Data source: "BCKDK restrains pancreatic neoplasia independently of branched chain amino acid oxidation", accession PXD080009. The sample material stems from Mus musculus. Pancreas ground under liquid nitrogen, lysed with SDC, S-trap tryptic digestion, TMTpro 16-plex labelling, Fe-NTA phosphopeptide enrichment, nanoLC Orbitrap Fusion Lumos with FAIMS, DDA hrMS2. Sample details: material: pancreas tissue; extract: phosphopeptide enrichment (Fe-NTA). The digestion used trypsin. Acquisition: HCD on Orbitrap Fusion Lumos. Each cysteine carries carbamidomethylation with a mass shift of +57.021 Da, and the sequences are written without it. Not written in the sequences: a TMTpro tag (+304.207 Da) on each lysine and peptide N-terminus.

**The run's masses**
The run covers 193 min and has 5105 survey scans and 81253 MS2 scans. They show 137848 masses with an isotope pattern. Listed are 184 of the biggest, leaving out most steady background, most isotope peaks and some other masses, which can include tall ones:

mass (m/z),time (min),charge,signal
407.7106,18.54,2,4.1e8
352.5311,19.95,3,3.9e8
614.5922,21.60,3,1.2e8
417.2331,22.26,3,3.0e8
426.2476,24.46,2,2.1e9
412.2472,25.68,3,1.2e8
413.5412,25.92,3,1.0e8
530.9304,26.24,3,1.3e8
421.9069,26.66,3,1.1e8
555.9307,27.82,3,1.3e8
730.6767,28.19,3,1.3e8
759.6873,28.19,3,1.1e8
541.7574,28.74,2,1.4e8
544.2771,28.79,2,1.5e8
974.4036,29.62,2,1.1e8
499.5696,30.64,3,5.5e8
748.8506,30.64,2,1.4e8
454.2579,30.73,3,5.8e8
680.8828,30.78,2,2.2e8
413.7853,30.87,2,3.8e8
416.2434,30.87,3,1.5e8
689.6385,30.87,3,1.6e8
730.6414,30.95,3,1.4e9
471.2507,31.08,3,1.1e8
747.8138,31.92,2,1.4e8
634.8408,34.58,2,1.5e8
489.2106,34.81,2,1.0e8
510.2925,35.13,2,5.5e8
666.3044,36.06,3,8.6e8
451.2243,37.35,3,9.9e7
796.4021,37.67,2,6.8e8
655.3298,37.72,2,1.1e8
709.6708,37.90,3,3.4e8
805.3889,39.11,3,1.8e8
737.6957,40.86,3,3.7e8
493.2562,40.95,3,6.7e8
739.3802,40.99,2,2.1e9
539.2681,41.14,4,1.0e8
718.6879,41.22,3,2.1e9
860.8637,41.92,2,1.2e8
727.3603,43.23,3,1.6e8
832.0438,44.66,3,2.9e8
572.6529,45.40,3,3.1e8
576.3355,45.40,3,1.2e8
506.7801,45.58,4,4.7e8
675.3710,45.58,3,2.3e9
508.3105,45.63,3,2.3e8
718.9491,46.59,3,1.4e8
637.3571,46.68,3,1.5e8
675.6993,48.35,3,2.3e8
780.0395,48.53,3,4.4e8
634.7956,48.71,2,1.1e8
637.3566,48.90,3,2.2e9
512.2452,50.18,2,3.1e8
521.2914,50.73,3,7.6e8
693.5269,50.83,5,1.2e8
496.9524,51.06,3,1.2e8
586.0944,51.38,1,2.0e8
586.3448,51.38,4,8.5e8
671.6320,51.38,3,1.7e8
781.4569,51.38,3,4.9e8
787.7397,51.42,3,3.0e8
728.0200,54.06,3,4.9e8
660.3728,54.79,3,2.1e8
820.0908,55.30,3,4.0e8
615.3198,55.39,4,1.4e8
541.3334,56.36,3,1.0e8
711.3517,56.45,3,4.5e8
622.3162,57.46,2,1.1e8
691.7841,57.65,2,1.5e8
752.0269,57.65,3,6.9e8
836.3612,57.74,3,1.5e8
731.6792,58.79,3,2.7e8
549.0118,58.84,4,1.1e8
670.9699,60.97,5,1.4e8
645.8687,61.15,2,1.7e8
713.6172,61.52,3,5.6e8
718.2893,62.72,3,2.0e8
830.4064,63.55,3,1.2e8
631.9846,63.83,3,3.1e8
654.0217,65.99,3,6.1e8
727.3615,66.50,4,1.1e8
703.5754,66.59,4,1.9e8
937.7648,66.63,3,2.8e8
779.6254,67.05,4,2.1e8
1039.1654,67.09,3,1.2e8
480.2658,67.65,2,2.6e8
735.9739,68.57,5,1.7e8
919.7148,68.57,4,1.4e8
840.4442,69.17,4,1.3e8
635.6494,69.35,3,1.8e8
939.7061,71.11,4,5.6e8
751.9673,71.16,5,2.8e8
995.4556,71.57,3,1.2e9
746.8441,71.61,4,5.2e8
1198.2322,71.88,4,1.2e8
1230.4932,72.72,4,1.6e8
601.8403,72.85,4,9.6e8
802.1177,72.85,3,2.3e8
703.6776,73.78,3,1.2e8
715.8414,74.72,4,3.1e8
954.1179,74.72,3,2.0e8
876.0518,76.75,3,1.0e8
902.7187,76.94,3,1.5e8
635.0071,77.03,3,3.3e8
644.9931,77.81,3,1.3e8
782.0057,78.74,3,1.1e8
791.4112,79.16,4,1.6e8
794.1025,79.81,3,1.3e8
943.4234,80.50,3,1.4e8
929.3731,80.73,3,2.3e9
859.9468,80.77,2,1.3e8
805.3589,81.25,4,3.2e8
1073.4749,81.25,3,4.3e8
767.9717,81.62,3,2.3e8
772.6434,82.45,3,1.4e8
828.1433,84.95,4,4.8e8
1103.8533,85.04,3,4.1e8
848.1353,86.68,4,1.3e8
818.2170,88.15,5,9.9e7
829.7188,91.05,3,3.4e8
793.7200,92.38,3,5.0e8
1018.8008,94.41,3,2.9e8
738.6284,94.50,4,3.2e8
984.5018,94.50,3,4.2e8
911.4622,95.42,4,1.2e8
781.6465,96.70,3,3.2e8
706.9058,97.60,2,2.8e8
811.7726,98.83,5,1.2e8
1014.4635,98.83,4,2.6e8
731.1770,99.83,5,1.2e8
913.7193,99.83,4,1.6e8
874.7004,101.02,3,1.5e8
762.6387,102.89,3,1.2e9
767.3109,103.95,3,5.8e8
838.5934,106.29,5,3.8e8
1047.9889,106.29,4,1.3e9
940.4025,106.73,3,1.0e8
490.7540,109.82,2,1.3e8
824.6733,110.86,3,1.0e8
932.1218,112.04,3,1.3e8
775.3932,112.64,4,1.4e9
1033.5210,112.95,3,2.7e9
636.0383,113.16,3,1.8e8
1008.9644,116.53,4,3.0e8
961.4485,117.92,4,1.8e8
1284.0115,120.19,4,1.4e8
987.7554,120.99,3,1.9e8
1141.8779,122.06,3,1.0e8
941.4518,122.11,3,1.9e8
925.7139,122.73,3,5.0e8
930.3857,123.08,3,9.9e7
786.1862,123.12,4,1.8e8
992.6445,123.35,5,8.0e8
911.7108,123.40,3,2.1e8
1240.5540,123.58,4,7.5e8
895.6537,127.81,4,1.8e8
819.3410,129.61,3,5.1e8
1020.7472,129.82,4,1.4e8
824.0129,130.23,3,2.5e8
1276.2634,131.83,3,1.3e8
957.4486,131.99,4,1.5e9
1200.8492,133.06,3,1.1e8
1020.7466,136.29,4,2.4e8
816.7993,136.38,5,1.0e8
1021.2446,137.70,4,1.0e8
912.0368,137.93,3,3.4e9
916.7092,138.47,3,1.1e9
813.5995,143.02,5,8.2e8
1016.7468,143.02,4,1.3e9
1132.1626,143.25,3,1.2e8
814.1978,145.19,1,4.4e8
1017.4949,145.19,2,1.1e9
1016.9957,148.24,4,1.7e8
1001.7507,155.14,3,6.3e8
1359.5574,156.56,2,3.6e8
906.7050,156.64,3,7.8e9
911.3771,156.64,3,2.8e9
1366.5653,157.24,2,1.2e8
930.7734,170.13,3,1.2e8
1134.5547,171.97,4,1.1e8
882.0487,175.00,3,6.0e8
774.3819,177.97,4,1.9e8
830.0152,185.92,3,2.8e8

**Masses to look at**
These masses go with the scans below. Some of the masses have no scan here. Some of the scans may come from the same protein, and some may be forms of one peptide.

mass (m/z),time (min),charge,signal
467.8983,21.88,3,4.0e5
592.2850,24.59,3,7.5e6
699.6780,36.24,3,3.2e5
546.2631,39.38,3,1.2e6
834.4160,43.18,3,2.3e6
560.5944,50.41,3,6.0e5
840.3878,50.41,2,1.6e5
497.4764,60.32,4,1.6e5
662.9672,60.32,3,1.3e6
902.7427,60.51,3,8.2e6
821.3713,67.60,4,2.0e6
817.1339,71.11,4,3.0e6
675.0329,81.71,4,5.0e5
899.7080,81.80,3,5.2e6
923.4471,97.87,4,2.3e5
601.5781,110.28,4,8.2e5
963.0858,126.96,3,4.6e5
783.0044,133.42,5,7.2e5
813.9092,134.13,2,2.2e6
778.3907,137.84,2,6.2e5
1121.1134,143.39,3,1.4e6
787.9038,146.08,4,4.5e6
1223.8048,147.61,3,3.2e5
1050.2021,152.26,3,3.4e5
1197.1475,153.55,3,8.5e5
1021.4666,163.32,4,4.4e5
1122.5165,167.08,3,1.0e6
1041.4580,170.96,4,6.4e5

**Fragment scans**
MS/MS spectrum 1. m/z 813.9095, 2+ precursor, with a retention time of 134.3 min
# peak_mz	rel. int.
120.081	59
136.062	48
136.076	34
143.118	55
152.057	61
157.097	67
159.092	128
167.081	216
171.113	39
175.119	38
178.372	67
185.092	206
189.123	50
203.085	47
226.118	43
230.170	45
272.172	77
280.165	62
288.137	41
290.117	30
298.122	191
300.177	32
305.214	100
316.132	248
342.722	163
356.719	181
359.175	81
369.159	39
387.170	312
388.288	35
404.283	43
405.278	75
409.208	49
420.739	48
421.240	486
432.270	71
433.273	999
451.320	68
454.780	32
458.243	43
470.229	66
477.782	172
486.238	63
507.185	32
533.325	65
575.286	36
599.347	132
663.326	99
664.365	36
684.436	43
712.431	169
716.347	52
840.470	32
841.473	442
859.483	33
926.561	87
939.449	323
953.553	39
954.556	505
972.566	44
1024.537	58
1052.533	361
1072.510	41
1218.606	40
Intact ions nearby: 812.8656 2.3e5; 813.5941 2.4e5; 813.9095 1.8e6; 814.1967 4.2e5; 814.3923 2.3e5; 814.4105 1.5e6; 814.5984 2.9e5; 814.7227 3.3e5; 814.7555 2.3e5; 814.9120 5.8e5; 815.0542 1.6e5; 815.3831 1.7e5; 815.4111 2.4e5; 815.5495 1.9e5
Rank 1: QPS[Phospho]IELPSMAVA
Confidence: confident, 99%
Source protein: Lymphocyte-specific protein 1 (Lsp1, P19973)
Fragment matches: [(189.12, "y2"), (575.29, "y6"), (433.27, "b1"), (939.45, "b5"), (1052.53, "b6"), (171.11, "y2-H2O"), (599.35, "b3-H3PO4"), (712.43, "b4-H3PO4"), (841.47, "b5-H3PO4"), (954.56, "b6-H3PO4"), (1218.61, "b8-H2O"), (405.28, "a1"), (1024.54, "a6"), (157.10, "int(PS-CO)"), (167.08, "int(PS-H2O)"), (185.09, "int(PS)"), (203.09, "int(MA)"), (290.12, "int(SMA)"), (298.12, "int(PSM-H2O)"), (316.13, "int(PSM)"), (387.17, "int(PSMA)"), (486.24, "int(PSMAV)"), (507.19, "int(PS[Phospho]IE)"), (305.21, "intact tag")]

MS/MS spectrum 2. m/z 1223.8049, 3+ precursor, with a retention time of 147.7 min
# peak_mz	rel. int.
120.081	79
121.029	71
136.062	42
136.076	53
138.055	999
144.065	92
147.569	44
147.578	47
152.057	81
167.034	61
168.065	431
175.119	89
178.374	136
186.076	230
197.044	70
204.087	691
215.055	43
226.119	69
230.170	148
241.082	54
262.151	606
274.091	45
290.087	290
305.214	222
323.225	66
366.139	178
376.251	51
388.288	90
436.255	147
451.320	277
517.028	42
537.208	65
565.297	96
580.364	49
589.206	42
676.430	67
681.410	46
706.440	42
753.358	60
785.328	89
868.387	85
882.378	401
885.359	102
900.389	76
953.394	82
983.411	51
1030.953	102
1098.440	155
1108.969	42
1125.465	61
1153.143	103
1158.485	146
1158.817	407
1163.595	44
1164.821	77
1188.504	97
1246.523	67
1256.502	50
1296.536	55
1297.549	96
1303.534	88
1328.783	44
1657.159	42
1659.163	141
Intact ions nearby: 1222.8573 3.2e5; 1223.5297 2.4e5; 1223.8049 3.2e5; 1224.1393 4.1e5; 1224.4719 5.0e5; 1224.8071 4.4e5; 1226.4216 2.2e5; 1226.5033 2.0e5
Rank 1: MEGMDDDAEDRMS[Phospho]YLTAMGADYLS[Phospho]CDSR
Confidence: fairly confident, 90%
Runners-up: MEGMDDDAEDRMSYLT[Phospho]AMGADYLS[Phospho]CDSR (doubtful, 10%)
Source protein: Tight junction protein 2 (Tjp2, Q9Z0U1)
Fragment matches (best match): [(175.12, "y1"), (262.15, "y2"), (537.21, "y4"), (436.26, "b1"), (565.30, "b2"), (753.36, "b4"), (868.39, "b5"), (983.41, "b6"), (1098.44, "b7"), (785.33, "b11++"), (882.38, "y7-H3PO4"), (1125.47, "y10-H3PO4"), (1256.50, "y11-H3PO4"), (885.36, "b13-H3PO4++"), (1296.54, "b21-H3PO4++"), (136.08, "imm Y"), (305.21, "intact tag")]

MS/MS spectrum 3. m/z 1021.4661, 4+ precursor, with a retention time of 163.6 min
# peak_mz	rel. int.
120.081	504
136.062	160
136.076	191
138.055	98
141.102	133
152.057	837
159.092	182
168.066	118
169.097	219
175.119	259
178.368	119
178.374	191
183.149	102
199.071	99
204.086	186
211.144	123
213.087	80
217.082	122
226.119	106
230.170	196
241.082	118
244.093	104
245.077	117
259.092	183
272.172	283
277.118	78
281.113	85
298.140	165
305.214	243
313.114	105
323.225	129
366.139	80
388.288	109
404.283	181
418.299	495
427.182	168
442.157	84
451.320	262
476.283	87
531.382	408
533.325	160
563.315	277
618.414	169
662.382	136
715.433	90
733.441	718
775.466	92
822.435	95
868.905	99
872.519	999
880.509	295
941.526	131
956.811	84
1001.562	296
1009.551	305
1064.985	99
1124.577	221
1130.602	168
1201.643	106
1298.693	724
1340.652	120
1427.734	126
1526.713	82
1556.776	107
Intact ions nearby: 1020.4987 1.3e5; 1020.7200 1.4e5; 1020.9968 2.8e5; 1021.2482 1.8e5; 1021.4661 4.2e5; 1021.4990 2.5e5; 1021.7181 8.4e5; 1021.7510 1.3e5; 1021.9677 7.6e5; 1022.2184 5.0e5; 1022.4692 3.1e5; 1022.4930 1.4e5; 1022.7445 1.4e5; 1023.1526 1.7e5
Rank 1: LISDFEDTDGEGGAYT[Phospho]DNELEEPAEEPLVSSITR
Confidence: leaning, 80%
Runners-up: LISDFEDTDGEGGAY[Phospho]TDNELEEPAEEPLVSSITR (doubtful, 20%)
Source protein: Tight junction protein 2 (Tjp2, Q9Z0U1)
Fragment matches (best match): [(175.12, "y1"), (476.28, "y4"), (563.32, "y5"), (662.38, "y6"), (775.47, "y7"), (872.52, "y8"), (1001.56, "y9"), (1130.60, "y10"), (1201.64, "y11"), (1298.69, "y12"), (1427.73, "y13"), (1556.78, "y14"), (418.30, "b1"), (531.38, "b2"), (618.41, "b3"), (733.44, "b4"), (880.51, "b5"), (1009.55, "b6"), (1124.58, "b7"), (1340.65, "b9"), (1526.71, "b11"), (715.43, "b4-H2O"), (141.10, "int(PA-CO)"), (169.10, "int(PA)"), (183.15, "int(PL-CO)"), (199.07, "int(DT-H2O)"), (211.14, "int(PL)"), (217.08, "int(DT)"), (241.08, "int(EE-H2O)"), (244.09, "int(NE)"), (245.08, "int(ED)"), (259.09, "int(EE)"), (277.12, "int(FE)"), (298.14, "int(EPA)"), (427.18, "int(EEPA)"), (120.08, "imm F"), (136.08, "imm Y"), (305.21, "intact tag")]

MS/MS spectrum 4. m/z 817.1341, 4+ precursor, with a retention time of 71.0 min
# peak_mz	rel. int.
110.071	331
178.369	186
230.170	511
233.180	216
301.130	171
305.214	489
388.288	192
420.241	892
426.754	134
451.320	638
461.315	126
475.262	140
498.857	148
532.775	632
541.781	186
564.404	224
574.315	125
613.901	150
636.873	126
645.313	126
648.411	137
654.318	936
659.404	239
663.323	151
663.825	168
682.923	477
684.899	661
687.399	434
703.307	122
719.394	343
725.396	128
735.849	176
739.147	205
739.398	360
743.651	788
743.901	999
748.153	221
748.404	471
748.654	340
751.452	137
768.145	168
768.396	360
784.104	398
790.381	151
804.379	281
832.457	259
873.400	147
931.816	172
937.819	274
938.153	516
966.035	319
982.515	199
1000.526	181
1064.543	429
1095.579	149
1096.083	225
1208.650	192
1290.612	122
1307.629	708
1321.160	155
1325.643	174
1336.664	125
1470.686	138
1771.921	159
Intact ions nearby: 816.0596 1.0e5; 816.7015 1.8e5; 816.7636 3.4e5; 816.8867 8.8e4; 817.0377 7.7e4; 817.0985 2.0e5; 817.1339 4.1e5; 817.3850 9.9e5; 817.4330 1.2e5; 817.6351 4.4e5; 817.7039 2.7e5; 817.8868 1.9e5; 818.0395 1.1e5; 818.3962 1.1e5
Rank 1: RQQYS[Phospho]DQDYHS[Phospho]S[Phospho]TEKLK
Confidence: fairly confident, 90%
Runners-up: RQQYS[Phospho]DQDYHS[Phospho]ST[Phospho]EKLK (doubtful, 5%)
Source protein: Tight junction protein 2 (Tjp2, Q9Z0U1)
Fragment matches (best match): [(451.32, "y1"), (564.40, "y2"), (498.86, "y3++"), (613.90, "y5++"), (461.32, "b1"), (703.31, "b8++"), (648.41, "y6-H3PO4++"), (475.26, "b5-H3PO4++"), (1064.54, "b6-H3PO4"), (532.78, "b6-H3PO4++"), (1307.63, "b8-H3PO4"), (654.32, "b8-H3PO4++"), (1470.69, "b9-H3PO4"), (735.85, "b9-H3PO4++"), (804.38, "b10-H3PO4++"), (110.07, "imm H"), (305.21, "intact tag")]

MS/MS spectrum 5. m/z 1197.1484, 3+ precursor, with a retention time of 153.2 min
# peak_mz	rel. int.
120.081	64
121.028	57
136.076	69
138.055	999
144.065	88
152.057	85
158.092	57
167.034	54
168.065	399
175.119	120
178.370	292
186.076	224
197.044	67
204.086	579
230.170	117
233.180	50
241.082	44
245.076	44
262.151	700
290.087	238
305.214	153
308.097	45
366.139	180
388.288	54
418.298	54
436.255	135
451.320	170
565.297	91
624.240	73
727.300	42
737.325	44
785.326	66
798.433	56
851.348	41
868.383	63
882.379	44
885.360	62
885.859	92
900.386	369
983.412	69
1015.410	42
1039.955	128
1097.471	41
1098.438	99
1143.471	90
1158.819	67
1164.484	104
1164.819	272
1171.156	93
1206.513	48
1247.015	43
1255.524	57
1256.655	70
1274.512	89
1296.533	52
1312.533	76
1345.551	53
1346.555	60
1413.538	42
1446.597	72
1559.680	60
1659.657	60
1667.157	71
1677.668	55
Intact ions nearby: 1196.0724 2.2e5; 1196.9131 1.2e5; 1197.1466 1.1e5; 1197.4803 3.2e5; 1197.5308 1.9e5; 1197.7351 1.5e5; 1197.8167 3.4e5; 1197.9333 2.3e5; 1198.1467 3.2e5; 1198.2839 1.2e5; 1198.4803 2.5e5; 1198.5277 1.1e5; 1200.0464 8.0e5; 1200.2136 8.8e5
Against scan 2, the neutral mass is about 79.97 Da lighter. Shared peaks include that scan's b1, b2, b5, b6, b7, b11++, y1 and y2.
Rank 1: MEGMDDDAEDRMS[Phospho]YLTAMGADYLSCDSR
Confidence: confident, 99%
Source protein: Tight junction protein 2 (Tjp2, Q9Z0U1)
Fragment matches: [(175.12, "y1"), (262.15, "y2"), (624.24, "y5"), (737.33, "y6"), (900.39, "y7"), (1015.41, "y8"), (1143.47, "y10"), (1274.51, "y11"), (1345.55, "y12"), (1446.60, "y13"), (1559.68, "y14"), (436.26, "b1"), (565.30, "b2"), (868.38, "b5"), (983.41, "b6"), (1098.44, "b7"), (1413.54, "b10"), (785.33, "b11++"), (158.09, "y1-NH3"), (882.38, "y7-H2O"), (1039.96, "y18-H3PO4++"), (1097.47, "y19-H3PO4++"), (1312.53, "y23-H3PO4++"), (885.36, "b13-H3PO4++"), (1296.53, "b21-H3PO4++"), (1164.48, "parent-H3PO4+++"), (136.08, "imm Y"), (305.21, "intact tag"), (885.86, "b13-H3PO4++ M+1"), (1164.82, "parent-H3PO4+++ M+1"), (1346.56, "y12 M+1")]

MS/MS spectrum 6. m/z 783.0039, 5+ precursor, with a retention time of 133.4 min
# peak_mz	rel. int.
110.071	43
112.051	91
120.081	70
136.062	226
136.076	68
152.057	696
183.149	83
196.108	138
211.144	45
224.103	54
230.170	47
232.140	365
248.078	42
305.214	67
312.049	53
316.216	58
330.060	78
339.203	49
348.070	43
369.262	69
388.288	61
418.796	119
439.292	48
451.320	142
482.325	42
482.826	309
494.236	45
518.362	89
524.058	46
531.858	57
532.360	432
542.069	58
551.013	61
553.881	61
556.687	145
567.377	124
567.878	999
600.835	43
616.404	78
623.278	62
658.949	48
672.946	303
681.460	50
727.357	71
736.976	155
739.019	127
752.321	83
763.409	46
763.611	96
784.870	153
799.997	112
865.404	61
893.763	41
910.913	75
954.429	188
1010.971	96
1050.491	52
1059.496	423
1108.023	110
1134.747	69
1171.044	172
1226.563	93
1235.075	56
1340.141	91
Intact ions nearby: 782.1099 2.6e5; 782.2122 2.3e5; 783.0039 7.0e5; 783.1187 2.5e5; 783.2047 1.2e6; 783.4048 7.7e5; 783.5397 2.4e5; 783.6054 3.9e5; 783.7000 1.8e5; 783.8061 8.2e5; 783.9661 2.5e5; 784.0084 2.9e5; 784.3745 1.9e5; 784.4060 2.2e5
Rank 1: KVQVAPLQGS[Phospho]PPLSHDDRGFEVIEEFDGR
Confidence: confident, 99%
Source protein: Tight junction protein 2 (Tjp2, Q9Z0U1)
Fragment matches: [(232.14, "y2"), (494.24, "y4"), (623.28, "y5"), (752.32, "y6"), (865.40, "y7"), (727.36, "y12++"), (784.87, "y13++"), (910.91, "y15++"), (954.43, "y16++"), (1010.97, "y17++"), (1059.50, "y18++"), (1108.02, "y19++"), (739.02, "y19+++"), (369.26, "b1++"), (418.80, "b2++"), (482.83, "b3++"), (532.36, "b4++"), (1134.75, "b5"), (567.88, "b5++"), (616.40, "b6++"), (672.95, "b7++"), (736.98, "b8++"), (1050.49, "y18-H2O++"), (1171.04, "y21-H3PO4++"), (1235.08, "y22-H3PO4++"), (1340.14, "y24-H3PO4++"), (800.00, "b10-H3PO4++"), (763.41, "parent-H3PO4^5"), (183.15, "int(PL-CO)"), (211.14, "int(PL)"), (339.20, "int(PLQ)"), (110.07, "imm H"), (120.08, "imm F"), (305.21, "intact tag"), (763.61, "parent-H3PO4^5 M+1")]

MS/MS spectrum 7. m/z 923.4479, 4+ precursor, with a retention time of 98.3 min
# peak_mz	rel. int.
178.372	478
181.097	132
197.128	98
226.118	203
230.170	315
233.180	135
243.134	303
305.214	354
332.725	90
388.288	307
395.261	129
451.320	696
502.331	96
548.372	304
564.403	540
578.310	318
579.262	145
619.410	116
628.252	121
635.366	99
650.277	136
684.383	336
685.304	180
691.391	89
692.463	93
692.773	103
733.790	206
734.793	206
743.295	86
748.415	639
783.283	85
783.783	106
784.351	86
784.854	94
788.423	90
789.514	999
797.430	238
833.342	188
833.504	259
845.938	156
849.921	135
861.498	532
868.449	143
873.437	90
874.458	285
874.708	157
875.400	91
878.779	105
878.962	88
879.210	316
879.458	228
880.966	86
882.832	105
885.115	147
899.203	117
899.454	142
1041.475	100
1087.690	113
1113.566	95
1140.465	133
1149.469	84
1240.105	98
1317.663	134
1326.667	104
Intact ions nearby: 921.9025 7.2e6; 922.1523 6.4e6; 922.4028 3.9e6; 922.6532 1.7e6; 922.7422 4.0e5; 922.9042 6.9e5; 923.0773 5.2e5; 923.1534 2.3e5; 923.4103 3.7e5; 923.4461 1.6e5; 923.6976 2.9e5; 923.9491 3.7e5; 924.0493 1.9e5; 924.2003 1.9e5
Rank 1: TGDLGIPPNPEDRS[Phospho]PS[Phospho]PEPIYNSEGKR
Confidence: fairly confident, 85%
Source protein: Splicing factor 1 (Sf1, Q64213)
Fragment matches: [(332.73, "y3++"), (684.38, "y9++"), (797.43, "y11++"), (578.31, "b3"), (691.39, "b4"), (748.42, "b5"), (861.50, "b6"), (788.42, "y11-H2O++"), (868.45, "b14-H3PO4++"), (833.50, "a6"), (305.21, "intact tag")]

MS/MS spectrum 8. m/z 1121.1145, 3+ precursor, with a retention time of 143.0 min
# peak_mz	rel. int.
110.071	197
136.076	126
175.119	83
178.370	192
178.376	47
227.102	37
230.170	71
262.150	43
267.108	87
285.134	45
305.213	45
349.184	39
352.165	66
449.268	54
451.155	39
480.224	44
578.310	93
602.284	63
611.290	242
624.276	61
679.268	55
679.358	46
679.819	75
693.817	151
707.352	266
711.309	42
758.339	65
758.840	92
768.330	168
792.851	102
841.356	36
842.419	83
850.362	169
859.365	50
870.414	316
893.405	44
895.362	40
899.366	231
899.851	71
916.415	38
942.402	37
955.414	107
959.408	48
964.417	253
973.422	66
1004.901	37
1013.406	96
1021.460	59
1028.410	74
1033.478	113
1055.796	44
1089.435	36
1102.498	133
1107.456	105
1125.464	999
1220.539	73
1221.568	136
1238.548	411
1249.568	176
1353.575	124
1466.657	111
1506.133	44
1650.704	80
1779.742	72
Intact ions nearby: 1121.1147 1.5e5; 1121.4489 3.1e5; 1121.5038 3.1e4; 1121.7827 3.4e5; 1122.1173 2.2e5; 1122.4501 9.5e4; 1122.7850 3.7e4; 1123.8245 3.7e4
Rank 1: GSEEYYS[Phospho]FHES[Phospho]DLDLPEMGSGSMSSR
Confidence: confident, 99%
Source protein: Keratinocyte differentiation factor 1 (Kdf1, A2A9F4) (or a close relative)
Fragment matches: [(175.12, "y1"), (262.15, "y2"), (349.18, "y3"), (480.22, "y4"), (624.28, "y6"), (711.31, "y7"), (768.33, "y8"), (899.37, "y9"), (1028.41, "y10"), (1125.46, "y11"), (1238.55, "y12"), (1353.58, "y13"), (1466.66, "y14"), (449.27, "b2"), (578.31, "b3"), (707.35, "b4"), (870.41, "b5"), (1033.48, "b6"), (1107.46, "y11-H2O"), (1220.54, "y12-H2O"), (1650.70, "y16-H3PO4"), (1779.74, "y17-H3PO4"), (1102.50, "b7-H3PO4"), (1249.57, "b8-H3PO4"), (693.82, "b9-H3PO4++"), (758.34, "b10-H3PO4++"), (1013.41, "b14-H3PO4++"), (679.36, "a4"), (842.42, "a5"), (227.10, "int(PE)"), (267.11, "int(HE)"), (285.13, "int(FH)"), (110.07, "imm H"), (136.08, "imm Y"), (305.21, "intact tag"), (758.84, "b10-H3PO4++ M+1")]

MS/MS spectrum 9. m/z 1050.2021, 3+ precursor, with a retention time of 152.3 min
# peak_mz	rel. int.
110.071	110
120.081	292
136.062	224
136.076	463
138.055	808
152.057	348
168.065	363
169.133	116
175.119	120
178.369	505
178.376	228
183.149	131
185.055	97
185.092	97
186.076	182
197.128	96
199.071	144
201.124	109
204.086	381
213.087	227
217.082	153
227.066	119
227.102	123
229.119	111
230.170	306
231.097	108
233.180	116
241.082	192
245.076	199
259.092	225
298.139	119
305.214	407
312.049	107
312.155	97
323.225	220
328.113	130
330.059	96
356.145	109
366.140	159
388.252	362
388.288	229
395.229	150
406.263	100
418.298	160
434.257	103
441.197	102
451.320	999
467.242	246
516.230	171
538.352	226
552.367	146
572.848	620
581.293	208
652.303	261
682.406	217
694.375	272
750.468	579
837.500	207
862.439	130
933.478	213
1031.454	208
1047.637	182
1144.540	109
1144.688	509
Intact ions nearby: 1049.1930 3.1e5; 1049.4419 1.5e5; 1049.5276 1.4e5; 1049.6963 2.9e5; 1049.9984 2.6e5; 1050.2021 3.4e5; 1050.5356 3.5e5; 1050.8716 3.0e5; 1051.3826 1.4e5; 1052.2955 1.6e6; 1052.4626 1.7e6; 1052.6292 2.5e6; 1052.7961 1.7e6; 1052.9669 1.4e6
Rank 1: T[Phospho]PS[Phospho]PLALEDTVELSSPPLSPTTK
Confidence: fairly confident, 90%
Source protein: Lymphocyte-specific protein 1 (Lsp1, P19973)
Fragment matches: [(451.32, "y1"), (552.37, "y2"), (750.47, "y4"), (837.50, "y5"), (1047.64, "y7"), (1144.69, "y8"), (572.85, "y8++"), (1031.45, "b6"), (1144.54, "b7"), (652.30, "b3-H3PO4"), (862.44, "b5-H3PO4"), (933.48, "b6-H3PO4"), (395.23, "int(SPPL)"), (305.21, "intact tag")]

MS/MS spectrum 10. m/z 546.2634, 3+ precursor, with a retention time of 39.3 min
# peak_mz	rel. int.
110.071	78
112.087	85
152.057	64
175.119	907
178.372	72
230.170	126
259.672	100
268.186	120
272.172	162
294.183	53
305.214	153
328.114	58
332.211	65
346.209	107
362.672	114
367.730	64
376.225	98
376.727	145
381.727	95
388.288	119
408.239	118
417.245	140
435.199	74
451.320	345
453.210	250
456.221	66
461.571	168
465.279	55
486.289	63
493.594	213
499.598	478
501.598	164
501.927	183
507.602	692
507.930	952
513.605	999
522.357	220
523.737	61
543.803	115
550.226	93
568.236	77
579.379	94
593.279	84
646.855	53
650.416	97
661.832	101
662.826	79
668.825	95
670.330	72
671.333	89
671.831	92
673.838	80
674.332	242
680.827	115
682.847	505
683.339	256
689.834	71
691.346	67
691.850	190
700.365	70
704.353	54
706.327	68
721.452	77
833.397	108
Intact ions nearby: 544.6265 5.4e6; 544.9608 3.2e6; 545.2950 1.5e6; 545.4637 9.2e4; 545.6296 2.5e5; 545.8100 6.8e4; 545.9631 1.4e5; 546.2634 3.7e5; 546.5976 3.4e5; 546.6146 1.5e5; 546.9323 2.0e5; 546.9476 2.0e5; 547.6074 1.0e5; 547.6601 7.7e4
Rank 1: GRS[Phospho]IDRDYDR
Confidence: fairly confident, 95%
Source protein: Tight junction protein 2 (Tjp2, Q9Z0U1)
Fragment matches: [(175.12, "y1"), (453.21, "y3"), (568.24, "y4"), (362.67, "y5++"), (259.67, "b2++"), (435.20, "y3-H2O"), (550.23, "y4-H2O"), (706.33, "y5-H2O"), (294.18, "b3-H3PO4++"), (408.24, "b5-H3PO4++"), (486.29, "b6-H3PO4++"), (543.80, "b7-H3PO4++"), (682.85, "b9-H3PO4++"), (513.61, "parent-H3PO4+++"), (112.09, "imm R-NH3"), (305.21, "intact tag")]

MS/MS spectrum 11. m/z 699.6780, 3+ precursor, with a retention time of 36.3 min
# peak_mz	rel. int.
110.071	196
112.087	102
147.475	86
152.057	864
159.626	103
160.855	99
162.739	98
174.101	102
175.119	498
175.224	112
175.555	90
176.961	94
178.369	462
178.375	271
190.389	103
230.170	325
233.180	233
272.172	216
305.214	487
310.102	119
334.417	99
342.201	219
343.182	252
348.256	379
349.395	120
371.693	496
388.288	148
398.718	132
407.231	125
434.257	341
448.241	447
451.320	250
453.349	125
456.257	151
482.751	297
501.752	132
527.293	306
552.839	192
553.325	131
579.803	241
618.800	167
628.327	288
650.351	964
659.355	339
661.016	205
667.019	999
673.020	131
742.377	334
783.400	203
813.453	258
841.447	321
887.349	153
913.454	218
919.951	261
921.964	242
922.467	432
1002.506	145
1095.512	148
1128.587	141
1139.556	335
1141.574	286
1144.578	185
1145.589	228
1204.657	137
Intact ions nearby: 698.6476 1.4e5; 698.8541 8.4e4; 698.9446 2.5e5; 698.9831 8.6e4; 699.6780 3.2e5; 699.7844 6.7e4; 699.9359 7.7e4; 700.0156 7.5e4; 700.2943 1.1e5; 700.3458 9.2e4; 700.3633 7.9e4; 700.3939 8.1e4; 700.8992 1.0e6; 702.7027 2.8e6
Rank 1: EHNGVPPS[Phospho]PDRAPPSR
Confidence: confident, 99%
Source protein: Keratinocyte differentiation factor 1 (Kdf1, A2A9F4) (or a close relative)
Fragment matches: [(175.12, "y1"), (456.26, "y4"), (527.29, "y5"), (342.20, "y6++"), (448.24, "y8++"), (434.26, "b1"), (343.18, "b3++"), (742.38, "b4"), (371.69, "b4++"), (841.45, "b5"), (482.75, "y9-H3PO4++"), (579.80, "y11-H3PO4++"), (783.40, "y15-H3PO4++"), (813.45, "a5"), (667.02, "parent-H3PO4+++"), (110.07, "imm H"), (112.09, "imm R-NH3"), (305.21, "intact tag")]

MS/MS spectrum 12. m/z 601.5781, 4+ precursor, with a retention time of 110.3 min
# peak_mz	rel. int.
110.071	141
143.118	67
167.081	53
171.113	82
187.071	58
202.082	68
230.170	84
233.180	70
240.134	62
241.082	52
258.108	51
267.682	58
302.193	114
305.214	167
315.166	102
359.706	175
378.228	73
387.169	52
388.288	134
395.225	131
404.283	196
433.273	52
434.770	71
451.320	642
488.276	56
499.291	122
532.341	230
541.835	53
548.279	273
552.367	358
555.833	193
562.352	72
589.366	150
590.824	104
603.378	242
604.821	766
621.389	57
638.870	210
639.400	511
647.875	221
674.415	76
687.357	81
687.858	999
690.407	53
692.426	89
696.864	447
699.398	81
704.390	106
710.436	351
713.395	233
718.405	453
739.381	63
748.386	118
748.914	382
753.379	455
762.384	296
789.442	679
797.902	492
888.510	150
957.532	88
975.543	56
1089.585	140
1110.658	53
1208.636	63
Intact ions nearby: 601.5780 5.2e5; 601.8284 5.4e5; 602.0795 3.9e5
Rank 1: RQPS[Phospho]IELPSMAVASTK
Confidence: confident, 99%
Source protein: Lymphocyte-specific protein 1 (Lsp1, P19973)
Fragment matches: [(451.32, "y1"), (552.37, "y2"), (639.40, "y3"), (710.44, "y4"), (548.28, "b6++"), (1208.64, "b7"), (604.82, "b7++"), (696.86, "b9++"), (762.38, "b10++"), (797.90, "b11++"), (267.68, "y2-H2O++"), (621.39, "y3-H2O"), (692.43, "y4-H2O"), (378.23, "b4-H3PO4++"), (434.77, "b5-H3PO4++"), (499.29, "b6-H3PO4++"), (1110.66, "b7-H3PO4"), (555.83, "b7-H3PO4++"), (647.88, "b9-H3PO4++"), (687.86, "b9-H2O++"), (713.40, "b10-H3PO4++"), (753.38, "b10-H2O++"), (748.91, "b11-H3PO4++"), (143.12, "int(AV-CO)"), (171.11, "int(AV)"), (387.17, "int(PSMA)"), (305.21, "intact tag")]

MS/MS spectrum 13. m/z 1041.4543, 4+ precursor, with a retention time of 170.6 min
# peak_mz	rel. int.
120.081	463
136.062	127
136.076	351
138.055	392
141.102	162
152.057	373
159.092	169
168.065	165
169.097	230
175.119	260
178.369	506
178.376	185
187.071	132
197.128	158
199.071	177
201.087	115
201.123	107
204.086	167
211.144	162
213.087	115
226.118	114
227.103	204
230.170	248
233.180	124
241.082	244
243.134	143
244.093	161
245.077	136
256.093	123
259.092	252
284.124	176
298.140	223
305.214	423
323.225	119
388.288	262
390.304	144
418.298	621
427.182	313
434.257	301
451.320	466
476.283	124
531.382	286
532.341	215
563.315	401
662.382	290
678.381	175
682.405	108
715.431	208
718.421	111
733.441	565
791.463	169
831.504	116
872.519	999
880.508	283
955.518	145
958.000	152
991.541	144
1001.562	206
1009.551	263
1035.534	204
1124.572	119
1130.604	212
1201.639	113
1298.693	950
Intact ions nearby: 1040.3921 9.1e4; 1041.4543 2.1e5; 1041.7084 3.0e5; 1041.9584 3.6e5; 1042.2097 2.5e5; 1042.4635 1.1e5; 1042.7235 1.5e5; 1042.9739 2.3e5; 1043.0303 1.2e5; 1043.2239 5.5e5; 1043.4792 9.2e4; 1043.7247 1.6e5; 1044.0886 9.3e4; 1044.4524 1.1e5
Rank 1: LISDFEDT[Phospho]DGEGGAYT[Phospho]DNELEEPAEEPLVSSITR
Confidence: tentative, 50%
Runners-up: LISDFEDT[Phospho]DGEGGAY[Phospho]TDNELEEPAEEPLVSSITR (doubtful, 30%); LISDFEDTDGEGGAY[Phospho]T[Phospho]DNELEEPAEEPLVSSITR (doubtful, 10%)
Source protein: Tight junction protein 2 (Tjp2, Q9Z0U1)
Fragment matches (best match): [(175.12, "y1"), (476.28, "y4"), (563.32, "y5"), (662.38, "y6"), (872.52, "y8"), (1001.56, "y9"), (1130.60, "y10"), (1201.64, "y11"), (1298.69, "y12"), (418.30, "b1"), (531.38, "b2"), (733.44, "b4"), (880.51, "b5"), (1009.55, "b6"), (1124.57, "b7"), (715.43, "b4-H2O"), (991.54, "b6-H2O"), (390.30, "a1"), (141.10, "int(PA-CO)"), (169.10, "int(PA)"), (187.07, "int(GE)"), (201.09, "int(AE)"), (201.12, "int(IS)"), (211.14, "int(PL)"), (227.10, "int(EP)"), (241.08, "int(EE-H2O)"), (243.13, "int(EL)"), (244.09, "int(NE)"), (245.08, "int(ED)"), (259.09, "int(EE)"), (298.14, "int(EPA)"), (427.18, "int(EEPA)"), (120.08, "imm F"), (136.08, "imm Y"), (305.21, "intact tag")]

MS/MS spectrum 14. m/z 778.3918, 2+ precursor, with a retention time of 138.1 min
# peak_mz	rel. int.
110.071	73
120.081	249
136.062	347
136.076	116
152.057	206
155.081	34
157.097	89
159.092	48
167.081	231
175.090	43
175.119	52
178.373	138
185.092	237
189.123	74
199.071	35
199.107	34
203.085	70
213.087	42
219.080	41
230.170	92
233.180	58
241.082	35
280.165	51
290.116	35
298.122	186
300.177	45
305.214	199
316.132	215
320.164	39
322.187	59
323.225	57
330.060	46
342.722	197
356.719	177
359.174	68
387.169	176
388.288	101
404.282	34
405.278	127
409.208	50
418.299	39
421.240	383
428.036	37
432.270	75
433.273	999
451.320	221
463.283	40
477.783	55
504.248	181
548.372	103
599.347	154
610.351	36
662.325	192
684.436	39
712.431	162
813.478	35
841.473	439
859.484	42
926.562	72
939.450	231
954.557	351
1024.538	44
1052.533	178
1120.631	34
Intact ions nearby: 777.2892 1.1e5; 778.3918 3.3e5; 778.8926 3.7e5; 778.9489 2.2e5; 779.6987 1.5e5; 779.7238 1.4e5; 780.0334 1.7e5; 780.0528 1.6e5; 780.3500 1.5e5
Compared with scan 1, this peptide measures about 71.04 Da lighter. Shared peaks include scan 1's b1, b5 and b6. Shifted by that mass: scan 1's y6 to 504.25 (y5 here).
Rank 1: QPS[Phospho]IELPSMAV
Confidence: confident, 99%
Source protein: Lymphocyte-specific protein 1 (Lsp1, P19973)
Fragment matches: [(189.12, "y2"), (320.16, "y3"), (504.25, "y5"), (433.27, "b1"), (939.45, "b5"), (1052.53, "b6"), (599.35, "b3-H3PO4"), (712.43, "b4-H3PO4"), (841.47, "b5-H3PO4"), (954.56, "b6-H3PO4"), (405.28, "a1"), (1024.54, "a6"), (290.12, "int(SMA)"), (298.12, "int(PSM-H2O)"), (316.13, "int(PSM)"), (387.17, "int(PSMA)"), (305.21, "intact tag")]

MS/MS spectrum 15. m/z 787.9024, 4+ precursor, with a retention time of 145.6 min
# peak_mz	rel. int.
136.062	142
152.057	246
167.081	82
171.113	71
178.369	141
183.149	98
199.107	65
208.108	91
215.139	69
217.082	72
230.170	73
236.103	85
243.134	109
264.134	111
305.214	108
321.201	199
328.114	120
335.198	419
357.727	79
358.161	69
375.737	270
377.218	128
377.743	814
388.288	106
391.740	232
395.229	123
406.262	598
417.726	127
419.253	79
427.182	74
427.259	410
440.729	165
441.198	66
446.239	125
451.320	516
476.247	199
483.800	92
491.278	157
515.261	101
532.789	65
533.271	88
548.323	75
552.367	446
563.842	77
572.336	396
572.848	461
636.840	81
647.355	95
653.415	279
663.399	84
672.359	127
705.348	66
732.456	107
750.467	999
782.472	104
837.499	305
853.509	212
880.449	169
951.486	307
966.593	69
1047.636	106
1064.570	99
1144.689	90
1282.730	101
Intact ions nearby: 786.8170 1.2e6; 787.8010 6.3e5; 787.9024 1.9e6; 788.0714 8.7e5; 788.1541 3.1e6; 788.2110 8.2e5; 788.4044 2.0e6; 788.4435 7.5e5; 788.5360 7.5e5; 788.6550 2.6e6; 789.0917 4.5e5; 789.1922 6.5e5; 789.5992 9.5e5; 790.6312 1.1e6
Same neutral mass as scan 9, in a different charge state, but 7 min earlier. A modification may sit on another residue here, which would move the fragments between the two sites. Recurring here: scan 9's y1, y2, y4, y5, y7, y8 and y8++.
Rank 1: TPS[Phospho]PLALEDTVELSS[Phospho]PPLSPTTK
Confidence: leaning, 65%
Runners-up: TPS[Phospho]PLALEDTVELS[Phospho]SPPLSPTTK (doubtful, 25%); TPS[Phospho]PLALEDT[Phospho]VELSSPPLSPTTK (doubtful, 5%)
Source protein: Lymphocyte-specific protein 1 (Lsp1, P19973)
Fragment matches (best match): [(451.32, "y1"), (552.37, "y2"), (653.42, "y3"), (750.47, "y4"), (375.74, "y4++"), (837.50, "y5"), (419.25, "y5++"), (1047.64, "y7"), (1144.69, "y8"), (572.85, "y8++"), (406.26, "b1"), (880.45, "b5"), (951.49, "b6"), (1064.57, "b7"), (732.46, "y4-H2O"), (563.84, "y8-H2O++"), (572.34, "b3-H3PO4"), (782.47, "b5-H3PO4"), (853.51, "b6-H3PO4"), (966.59, "b7-H3PO4"), (171.11, "int(PT-CO)"), (199.11, "int(PT)"), (215.14, "int(LE-CO)"), (217.08, "int(DT)"), (243.13, "int(LE)"), (358.16, "int(LED)"), (395.23, "int(PPLS)"), (305.21, "intact tag")]

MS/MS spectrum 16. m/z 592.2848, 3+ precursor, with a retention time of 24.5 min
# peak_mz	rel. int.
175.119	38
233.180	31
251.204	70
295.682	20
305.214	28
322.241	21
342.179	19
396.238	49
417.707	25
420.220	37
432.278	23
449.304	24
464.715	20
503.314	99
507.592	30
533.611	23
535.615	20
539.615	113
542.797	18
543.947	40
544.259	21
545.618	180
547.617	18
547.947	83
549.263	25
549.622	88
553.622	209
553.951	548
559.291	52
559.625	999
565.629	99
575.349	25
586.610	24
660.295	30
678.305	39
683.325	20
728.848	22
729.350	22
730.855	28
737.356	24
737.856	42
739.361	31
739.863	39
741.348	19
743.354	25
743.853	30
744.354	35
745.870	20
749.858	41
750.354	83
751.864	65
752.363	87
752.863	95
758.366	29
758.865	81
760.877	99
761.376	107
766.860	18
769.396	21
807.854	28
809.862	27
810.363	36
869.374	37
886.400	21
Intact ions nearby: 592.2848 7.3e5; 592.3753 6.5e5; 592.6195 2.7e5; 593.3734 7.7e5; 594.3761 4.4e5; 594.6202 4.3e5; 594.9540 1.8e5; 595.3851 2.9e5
Rank 1: ERPSS[Phospho]REETSGR
Confidence: leaning, 65%
Runners-up: ERPS[Phospho]SREETSGR (doubtful, 35%)
Source protein: Tight junction protein 2 (Tjp2, Q9Z0U1)
Fragment matches (best match): [(175.12, "y1"), (420.22, "y4"), (549.26, "y5"), (678.31, "y6"), (417.71, "y7++"), (295.68, "b2++"), (728.85, "b9++"), (660.30, "y6-H2O"), (544.26, "y10-H3PO4++"), (559.63, "parent-H3PO4+++"), (586.61, "parent-NH3+++"), (305.21, "intact tag"), (729.35, "b9++ M+1")]

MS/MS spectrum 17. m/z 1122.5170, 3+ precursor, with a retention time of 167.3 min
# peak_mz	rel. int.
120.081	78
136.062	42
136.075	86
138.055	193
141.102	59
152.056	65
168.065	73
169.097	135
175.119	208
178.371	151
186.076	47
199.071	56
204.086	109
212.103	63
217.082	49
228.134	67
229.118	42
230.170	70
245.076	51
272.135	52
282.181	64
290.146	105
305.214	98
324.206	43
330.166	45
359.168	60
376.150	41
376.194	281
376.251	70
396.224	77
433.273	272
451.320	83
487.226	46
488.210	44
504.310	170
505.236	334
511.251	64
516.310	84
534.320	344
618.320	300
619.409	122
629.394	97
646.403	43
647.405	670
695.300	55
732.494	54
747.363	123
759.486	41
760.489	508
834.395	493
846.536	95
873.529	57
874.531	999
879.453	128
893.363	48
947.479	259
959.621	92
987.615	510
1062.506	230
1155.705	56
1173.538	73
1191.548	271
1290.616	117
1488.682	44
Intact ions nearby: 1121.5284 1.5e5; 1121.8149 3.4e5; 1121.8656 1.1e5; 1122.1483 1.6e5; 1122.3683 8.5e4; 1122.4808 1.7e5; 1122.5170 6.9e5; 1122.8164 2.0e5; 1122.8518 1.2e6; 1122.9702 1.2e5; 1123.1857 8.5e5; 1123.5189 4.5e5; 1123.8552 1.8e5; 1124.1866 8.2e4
Rank 1: QTLINIPALNDS[Phospho]DS[Phospho]EVEDISEIESNR
Confidence: confident, 99%
Source protein: Tight junction protein 2 (Tjp2, Q9Z0U1)
Fragment matches: [(175.12, "y1"), (376.19, "y3"), (505.24, "y4"), (618.32, "y5"), (747.36, "y6"), (834.40, "y7"), (947.48, "y8"), (1062.51, "y9"), (1191.55, "y10"), (1290.62, "y11"), (433.27, "b1"), (534.32, "b2"), (647.41, "b3"), (760.49, "b4"), (874.53, "b5"), (987.62, "b6"), (1155.71, "b8"), (272.14, "y2-NH3"), (359.17, "y3-NH3"), (487.23, "y4-H2O"), (488.21, "y4-NH3"), (1173.54, "y10-H2O"), (1488.68, "y13-H3PO4"), (516.31, "b2-H2O"), (629.39, "b3-H2O"), (619.41, "a3"), (732.49, "a4"), (846.54, "a5"), (959.62, "a6"), (141.10, "int(PA-CO)"), (169.10, "int(PA)"), (199.07, "int(SE-H2O)"), (217.08, "int(SE)"), (228.13, "int(IN)"), (229.12, "int(EV)"), (245.08, "int(ED)"), (282.18, "int(IPA)"), (330.17, "int(ISE)"), (396.22, "int(NIPA)"), (511.25, "int(PALND)"), (305.21, "intact tag")]

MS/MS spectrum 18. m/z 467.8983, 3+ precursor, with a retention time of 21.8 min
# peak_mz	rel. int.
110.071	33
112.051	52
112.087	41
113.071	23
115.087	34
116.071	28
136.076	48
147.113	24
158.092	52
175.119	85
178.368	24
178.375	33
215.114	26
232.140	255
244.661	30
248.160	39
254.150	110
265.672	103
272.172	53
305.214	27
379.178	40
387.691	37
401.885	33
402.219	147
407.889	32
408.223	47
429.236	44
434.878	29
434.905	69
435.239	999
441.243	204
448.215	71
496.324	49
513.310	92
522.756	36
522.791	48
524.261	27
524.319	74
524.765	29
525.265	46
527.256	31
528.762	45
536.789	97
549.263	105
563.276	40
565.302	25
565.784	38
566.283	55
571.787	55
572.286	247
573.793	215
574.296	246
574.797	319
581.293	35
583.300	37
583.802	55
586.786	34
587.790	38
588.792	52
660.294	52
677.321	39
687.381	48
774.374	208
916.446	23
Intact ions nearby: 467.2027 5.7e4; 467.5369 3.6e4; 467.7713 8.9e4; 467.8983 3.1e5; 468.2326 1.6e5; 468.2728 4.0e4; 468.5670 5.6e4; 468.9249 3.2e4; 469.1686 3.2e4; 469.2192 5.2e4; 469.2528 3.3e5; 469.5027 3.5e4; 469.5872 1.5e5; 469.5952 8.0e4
Rank 1: S[Phospho]RPQTSEGR
Confidence: confident, 99%
Source protein: Keratinocyte differentiation factor 1 (Kdf1, A2A9F4) (or a close relative)
Fragment matches: [(175.12, "y1"), (232.14, "y2"), (448.22, "y4"), (549.26, "y5"), (677.32, "y6"), (774.37, "y7"), (387.69, "y7++"), (158.09, "y1-NH3"), (215.11, "y2-NH3"), (660.29, "y6-NH3"), (379.18, "y7-NH3++"), (265.67, "b2-H3PO4++"), (536.79, "b7-H3PO4++"), (565.30, "b8-H3PO4++"), (435.24, "parent-H3PO4+++"), (112.09, "imm R-NH3"), (305.21, "intact tag")]

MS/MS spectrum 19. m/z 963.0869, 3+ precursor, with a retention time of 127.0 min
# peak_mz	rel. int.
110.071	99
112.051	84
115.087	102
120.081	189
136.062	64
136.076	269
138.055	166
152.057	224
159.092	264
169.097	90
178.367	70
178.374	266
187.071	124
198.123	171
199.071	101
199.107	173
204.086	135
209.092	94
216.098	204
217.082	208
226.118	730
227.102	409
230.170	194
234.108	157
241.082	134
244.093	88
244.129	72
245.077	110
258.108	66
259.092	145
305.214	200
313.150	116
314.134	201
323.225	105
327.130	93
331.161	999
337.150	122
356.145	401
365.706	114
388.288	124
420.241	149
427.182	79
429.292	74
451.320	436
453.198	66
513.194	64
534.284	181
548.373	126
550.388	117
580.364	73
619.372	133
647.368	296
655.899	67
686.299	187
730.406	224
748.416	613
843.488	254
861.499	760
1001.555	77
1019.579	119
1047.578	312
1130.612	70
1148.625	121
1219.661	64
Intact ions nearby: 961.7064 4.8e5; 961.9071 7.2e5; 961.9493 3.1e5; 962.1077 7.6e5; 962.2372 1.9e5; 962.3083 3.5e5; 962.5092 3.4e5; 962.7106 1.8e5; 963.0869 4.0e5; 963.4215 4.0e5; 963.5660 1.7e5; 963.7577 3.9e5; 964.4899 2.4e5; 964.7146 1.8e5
Rank 1: DNLTLWTADS[Phospho]AGEEGGEAPEEPQS
Confidence: fairly confident, 90%
Source protein: 14-3-3 protein sigma (Sfn, O70456)
Fragment matches: [(234.11, "y2"), (331.16, "y3"), (686.30, "y6"), (420.24, "b1"), (534.28, "b2"), (647.37, "b3"), (748.42, "b4"), (861.50, "b5"), (1047.58, "b6"), (1148.63, "b7"), (1219.66, "b8"), (216.10, "y2-H2O"), (217.08, "y2-NH3"), (313.15, "y3-H2O"), (314.13, "y3-NH3"), (730.41, "b4-H2O"), (843.49, "b5-H2O"), (1130.61, "b7-H2O"), (619.37, "a3"), (1019.58, "a6"), (169.10, "int(AP)"), (187.07, "int(AD)"), (198.12, "int(PQ-CO)"), (199.11, "int(PE-CO)"), (209.09, "int(PE-H2O)"), (226.12, "int(PQ)"), (227.10, "int(PE)"), (241.08, "int(EE-H2O)"), (244.09, "int(EGG)"), (258.11, "int(AGE)"), (259.09, "int(EE)"), (356.15, "int(PEE)"), (427.18, "int(EAPE)"), (453.20, "int(PEEP)"), (159.09, "imm W"), (305.21, "intact tag")]

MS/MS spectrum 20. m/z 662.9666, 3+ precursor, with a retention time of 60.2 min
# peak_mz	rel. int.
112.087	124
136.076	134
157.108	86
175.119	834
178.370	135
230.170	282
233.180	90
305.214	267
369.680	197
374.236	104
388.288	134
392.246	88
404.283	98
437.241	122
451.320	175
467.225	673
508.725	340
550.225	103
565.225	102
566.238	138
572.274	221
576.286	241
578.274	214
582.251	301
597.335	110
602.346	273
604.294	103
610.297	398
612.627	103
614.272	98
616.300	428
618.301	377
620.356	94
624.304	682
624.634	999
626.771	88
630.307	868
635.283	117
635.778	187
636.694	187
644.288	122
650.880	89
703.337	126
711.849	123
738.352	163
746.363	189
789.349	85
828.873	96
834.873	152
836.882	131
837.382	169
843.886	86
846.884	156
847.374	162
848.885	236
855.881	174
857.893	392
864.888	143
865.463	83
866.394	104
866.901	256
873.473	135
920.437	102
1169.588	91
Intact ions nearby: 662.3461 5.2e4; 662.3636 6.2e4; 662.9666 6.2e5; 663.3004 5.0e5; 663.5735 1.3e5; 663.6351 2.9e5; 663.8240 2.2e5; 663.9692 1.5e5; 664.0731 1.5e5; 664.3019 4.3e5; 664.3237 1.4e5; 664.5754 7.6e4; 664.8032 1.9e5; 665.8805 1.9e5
Rank 1: S[Phospho]IDRDYDRDYER
Confidence: confident, 99%
Source protein: Tight junction protein 2 (Tjp2, Q9Z0U1)
Fragment matches: [(175.12, "y1"), (467.23, "y3"), (582.25, "y4"), (738.35, "y5"), (369.68, "y5++"), (508.73, "y7++"), (566.24, "y8++"), (644.29, "y9++"), (157.11, "y1-H2O"), (565.23, "y4-NH3"), (635.28, "y9-H2O++"), (635.78, "y9-NH3++"), (602.35, "b3-H3PO4"), (873.47, "b5-H3PO4"), (437.24, "b5-H3PO4++"), (576.29, "b7-H3PO4++"), (711.85, "b9-H3PO4++"), (630.31, "parent-H3PO4+++"), (550.23, "int(DRDY)"), (112.09, "imm R-NH3"), (136.08, "imm Y"), (305.21, "intact tag")]

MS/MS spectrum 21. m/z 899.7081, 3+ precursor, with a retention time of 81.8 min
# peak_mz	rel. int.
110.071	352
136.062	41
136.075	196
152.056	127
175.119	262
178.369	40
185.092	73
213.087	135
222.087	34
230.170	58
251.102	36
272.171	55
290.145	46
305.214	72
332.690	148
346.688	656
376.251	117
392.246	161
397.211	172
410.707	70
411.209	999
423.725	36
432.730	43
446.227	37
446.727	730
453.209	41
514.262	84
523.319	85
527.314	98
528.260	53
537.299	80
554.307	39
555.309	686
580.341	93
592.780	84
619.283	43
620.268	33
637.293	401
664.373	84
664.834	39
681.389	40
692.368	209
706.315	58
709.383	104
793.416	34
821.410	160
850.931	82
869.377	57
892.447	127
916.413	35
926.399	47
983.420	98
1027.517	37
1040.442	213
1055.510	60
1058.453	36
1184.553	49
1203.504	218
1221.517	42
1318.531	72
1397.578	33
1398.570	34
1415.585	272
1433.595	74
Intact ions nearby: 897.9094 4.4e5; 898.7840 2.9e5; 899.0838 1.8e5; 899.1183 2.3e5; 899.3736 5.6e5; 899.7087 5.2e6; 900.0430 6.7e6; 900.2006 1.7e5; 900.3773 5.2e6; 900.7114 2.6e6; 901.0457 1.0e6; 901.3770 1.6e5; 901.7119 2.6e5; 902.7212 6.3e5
Rank 1: SYHEAYEPDYGGGYS[Phospho]PSYDR
Confidence: confident, 99%
Source protein: Tight junction protein 2 (Tjp2, Q9Z0U1)
Fragment matches: [(175.12, "y1"), (290.15, "y2"), (453.21, "y3"), (637.29, "y5"), (392.25, "b1"), (555.31, "b2"), (692.37, "b3"), (346.69, "b3++"), (821.41, "b4"), (411.21, "b4++"), (892.45, "b5"), (446.73, "b5++"), (1055.51, "b6"), (528.26, "b6++"), (1184.55, "b7"), (592.78, "b7++"), (619.28, "y5-H2O"), (620.27, "y5-NH3"), (706.32, "y6-H3PO4"), (869.38, "y7-H3PO4"), (926.40, "y8-H3PO4"), (983.42, "y9-H3PO4"), (1040.44, "y10-H3PO4"), (1203.50, "y11-H3PO4"), (1318.53, "y12-H3PO4"), (1415.59, "y13-H3PO4"), (537.30, "b2-H2O"), (527.31, "a2"), (664.37, "a3"), (793.42, "a4"), (1027.52, "a6"), (185.09, "int(PS)"), (213.09, "int(PD)"), (251.10, "int(SY)"), (110.07, "imm H"), (136.08, "imm Y"), (305.21, "intact tag")]

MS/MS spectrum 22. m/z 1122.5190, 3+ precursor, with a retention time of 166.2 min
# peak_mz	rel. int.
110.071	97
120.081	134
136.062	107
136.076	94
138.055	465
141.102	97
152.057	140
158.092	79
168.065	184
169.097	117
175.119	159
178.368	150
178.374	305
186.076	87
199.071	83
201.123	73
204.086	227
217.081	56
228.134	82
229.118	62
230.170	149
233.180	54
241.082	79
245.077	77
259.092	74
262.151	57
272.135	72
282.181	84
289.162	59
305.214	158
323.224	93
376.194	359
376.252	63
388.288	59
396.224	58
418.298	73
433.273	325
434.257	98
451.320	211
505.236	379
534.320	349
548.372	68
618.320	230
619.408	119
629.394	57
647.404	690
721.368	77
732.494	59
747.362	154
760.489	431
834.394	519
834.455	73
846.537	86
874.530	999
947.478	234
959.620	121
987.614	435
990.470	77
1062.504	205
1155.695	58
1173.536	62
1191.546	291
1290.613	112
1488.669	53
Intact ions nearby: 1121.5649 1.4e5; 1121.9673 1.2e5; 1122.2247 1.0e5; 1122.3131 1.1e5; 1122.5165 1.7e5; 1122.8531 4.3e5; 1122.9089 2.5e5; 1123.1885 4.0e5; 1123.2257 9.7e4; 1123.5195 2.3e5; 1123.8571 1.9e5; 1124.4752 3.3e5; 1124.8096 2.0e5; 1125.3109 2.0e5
The same precursor as scan 17. Recurring here: that scan's y4, y5, y6, y7, y8, y9, y10 and y11.
Rank 1: QTLINIPALNDS[Phospho]DS[Phospho]EVEDISEIESNR
Confidence: confident, 99%
Source protein: Tight junction protein 2 (Tjp2, Q9Z0U1)
Fragment matches: [(175.12, "y1"), (289.16, "y2"), (376.19, "y3"), (505.24, "y4"), (618.32, "y5"), (747.36, "y6"), (834.39, "y7"), (947.48, "y8"), (1062.50, "y9"), (1191.55, "y10"), (1290.61, "y11"), (433.27, "b1"), (534.32, "b2"), (647.40, "b3"), (760.49, "b4"), (874.53, "b5"), (987.61, "b6"), (1155.70, "b8"), (158.09, "y1-NH3"), (272.14, "y2-NH3"), (1173.54, "y10-H2O"), (1488.67, "y13-H3PO4"), (629.39, "b3-H2O"), (619.41, "a3"), (732.49, "a4"), (846.54, "a5"), (959.62, "a6"), (141.10, "int(PA-CO)"), (169.10, "int(PA)"), (199.07, "int(SE-H2O)"), (201.12, "int(IS)"), (217.08, "int(SE)"), (228.13, "int(IN)"), (229.12, "int(EV)"), (245.08, "int(ED)"), (282.18, "int(IPA)"), (396.22, "int(NIPA)"), (305.21, "intact tag")]

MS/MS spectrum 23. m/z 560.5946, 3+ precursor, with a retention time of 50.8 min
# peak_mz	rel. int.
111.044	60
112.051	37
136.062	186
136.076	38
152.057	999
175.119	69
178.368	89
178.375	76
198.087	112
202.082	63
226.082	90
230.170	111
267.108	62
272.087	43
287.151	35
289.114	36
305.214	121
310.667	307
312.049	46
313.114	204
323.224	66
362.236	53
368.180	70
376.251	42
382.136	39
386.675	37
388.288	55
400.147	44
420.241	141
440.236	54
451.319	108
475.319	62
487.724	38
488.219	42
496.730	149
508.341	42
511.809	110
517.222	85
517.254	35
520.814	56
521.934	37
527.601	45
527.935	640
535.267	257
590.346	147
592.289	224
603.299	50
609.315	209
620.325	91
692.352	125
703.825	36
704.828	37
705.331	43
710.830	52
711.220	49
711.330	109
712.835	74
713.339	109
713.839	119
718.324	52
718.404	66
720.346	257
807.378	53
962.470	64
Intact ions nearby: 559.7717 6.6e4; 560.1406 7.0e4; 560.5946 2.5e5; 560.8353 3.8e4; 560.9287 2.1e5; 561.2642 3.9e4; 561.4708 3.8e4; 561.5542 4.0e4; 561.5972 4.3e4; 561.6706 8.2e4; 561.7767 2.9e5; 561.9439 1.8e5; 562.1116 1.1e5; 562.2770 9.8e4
Rank 1: GLDQEDYGRS[Phospho]R
Confidence: confident, 99%
Source protein: Tight junction protein 2 (Tjp2, Q9Z0U1)
Fragment matches: [(175.12, "y1"), (362.24, "b1"), (475.32, "b2"), (590.35, "b3"), (718.40, "b4"), (962.47, "b6"), (620.33, "y5-H3PO4"), (310.67, "y5-H3PO4++"), (368.18, "y6-H3PO4++"), (496.73, "y8-H3PO4++"), (527.94, "parent-H3PO4+++"), (136.08, "imm Y"), (305.21, "intact tag")]

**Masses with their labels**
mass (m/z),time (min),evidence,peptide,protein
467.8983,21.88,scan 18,S[Phospho]RPQTSEGR,Kdf1 (or a close relative)
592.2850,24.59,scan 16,ERPSS[Phospho]REETSGR (site uncertain),Tjp2
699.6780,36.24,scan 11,EHNGVPPS[Phospho]PDRAPPSR,Kdf1 (or a close relative)
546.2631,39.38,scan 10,GRS[Phospho]IDRDYDR,Tjp2
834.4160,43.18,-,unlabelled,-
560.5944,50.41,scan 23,GLDQEDYGRS[Phospho]R,Tjp2
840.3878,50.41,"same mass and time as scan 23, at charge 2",GLDQEDYGRS[Phospho]R,Tjp2
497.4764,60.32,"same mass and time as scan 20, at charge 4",S[Phospho]IDRDYDRDYER,Tjp2
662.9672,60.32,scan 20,S[Phospho]IDRDYDRDYER,Tjp2
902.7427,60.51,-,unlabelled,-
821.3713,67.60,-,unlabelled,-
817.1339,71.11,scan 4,RQQYS[Phospho]DQDYHS[Phospho]S[Phospho]TEKLK (site uncertain),Tjp2
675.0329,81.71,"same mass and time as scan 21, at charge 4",SYHEAYEPDYGGGYS[Phospho]PSYDR,Tjp2
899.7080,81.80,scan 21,SYHEAYEPDYGGGYS[Phospho]PSYDR,Tjp2
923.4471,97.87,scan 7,TGDLGIPPNPEDRS[Phospho]PS[Phospho]PEPIYNSEGKR,Sf1
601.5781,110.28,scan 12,RQPS[Phospho]IELPSMAVASTK,Lsp1
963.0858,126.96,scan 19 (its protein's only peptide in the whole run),DNLTLWTADS[Phospho]AGEEGGEAPEEPQS,Sfn (rests on one peptide)
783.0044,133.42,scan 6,KVQVAPLQGS[Phospho]PPLSHDDRGFEVIEEFDGR,Tjp2
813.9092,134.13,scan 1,QPS[Phospho]IELPSMAVA,Lsp1
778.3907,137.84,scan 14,QPS[Phospho]IELPSMAV,Lsp1
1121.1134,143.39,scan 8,GSEEYYS[Phospho]FHES[Phospho]DLDLPEMGSGSMSSR,Kdf1 (or a close relative)
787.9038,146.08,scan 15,TPS[Phospho]PLALEDTVELSS[Phospho]PPLSPTTK (site uncertain),Lsp1
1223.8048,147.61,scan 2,MEGMDDDAEDRMS[Phospho]YLTAMGADYLS[Phospho]CDSR (site uncertain),Tjp2
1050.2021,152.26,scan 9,T[Phospho]PS[Phospho]PLALEDTVELSSPPLSPTTK,Lsp1
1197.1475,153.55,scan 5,MEGMDDDAEDRMS[Phospho]YLTAMGADYLSCDSR,Tjp2
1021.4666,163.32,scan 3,LISDFEDTDGEGGAYT[Phospho]DNELEEPAEEPLVSSITR (site uncertain),Tjp2
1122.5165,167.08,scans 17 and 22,QTLINIPALNDS[Phospho]DS[Phospho]EVEDISEIESNR,Tjp2
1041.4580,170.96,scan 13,LISDFEDT[Phospho]DGEGGAYT[Phospho]DNELEEPAEEPLVSSITR (site uncertain),Tjp2

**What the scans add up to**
- Scans 1, 9, 12, 14 and 15: 4 peptides of Lymphocyte-specific protein 1 (Lsp1, P19973). These scans cover residues 166-188 and 240-255 of its 330 residues.
- Scans 2, 3, 4, 5, 6, 10, 13, 16, 17, 20, 21, 22 and 23: 10 peptides of Tight junction protein 2 (Tjp2, Q9Z0U1). These scans cover residues 98-126, 177-187, 211-244, 367-392, 400-428 and 872-933 of its 1167 residues.
- Scans 8, 11 and 18: 3 peptides of Keratinocyte differentiation factor 1 (Kdf1, A2A9F4). These scans cover residues 130-145, 212-237 and 311-319 of its 397 residues.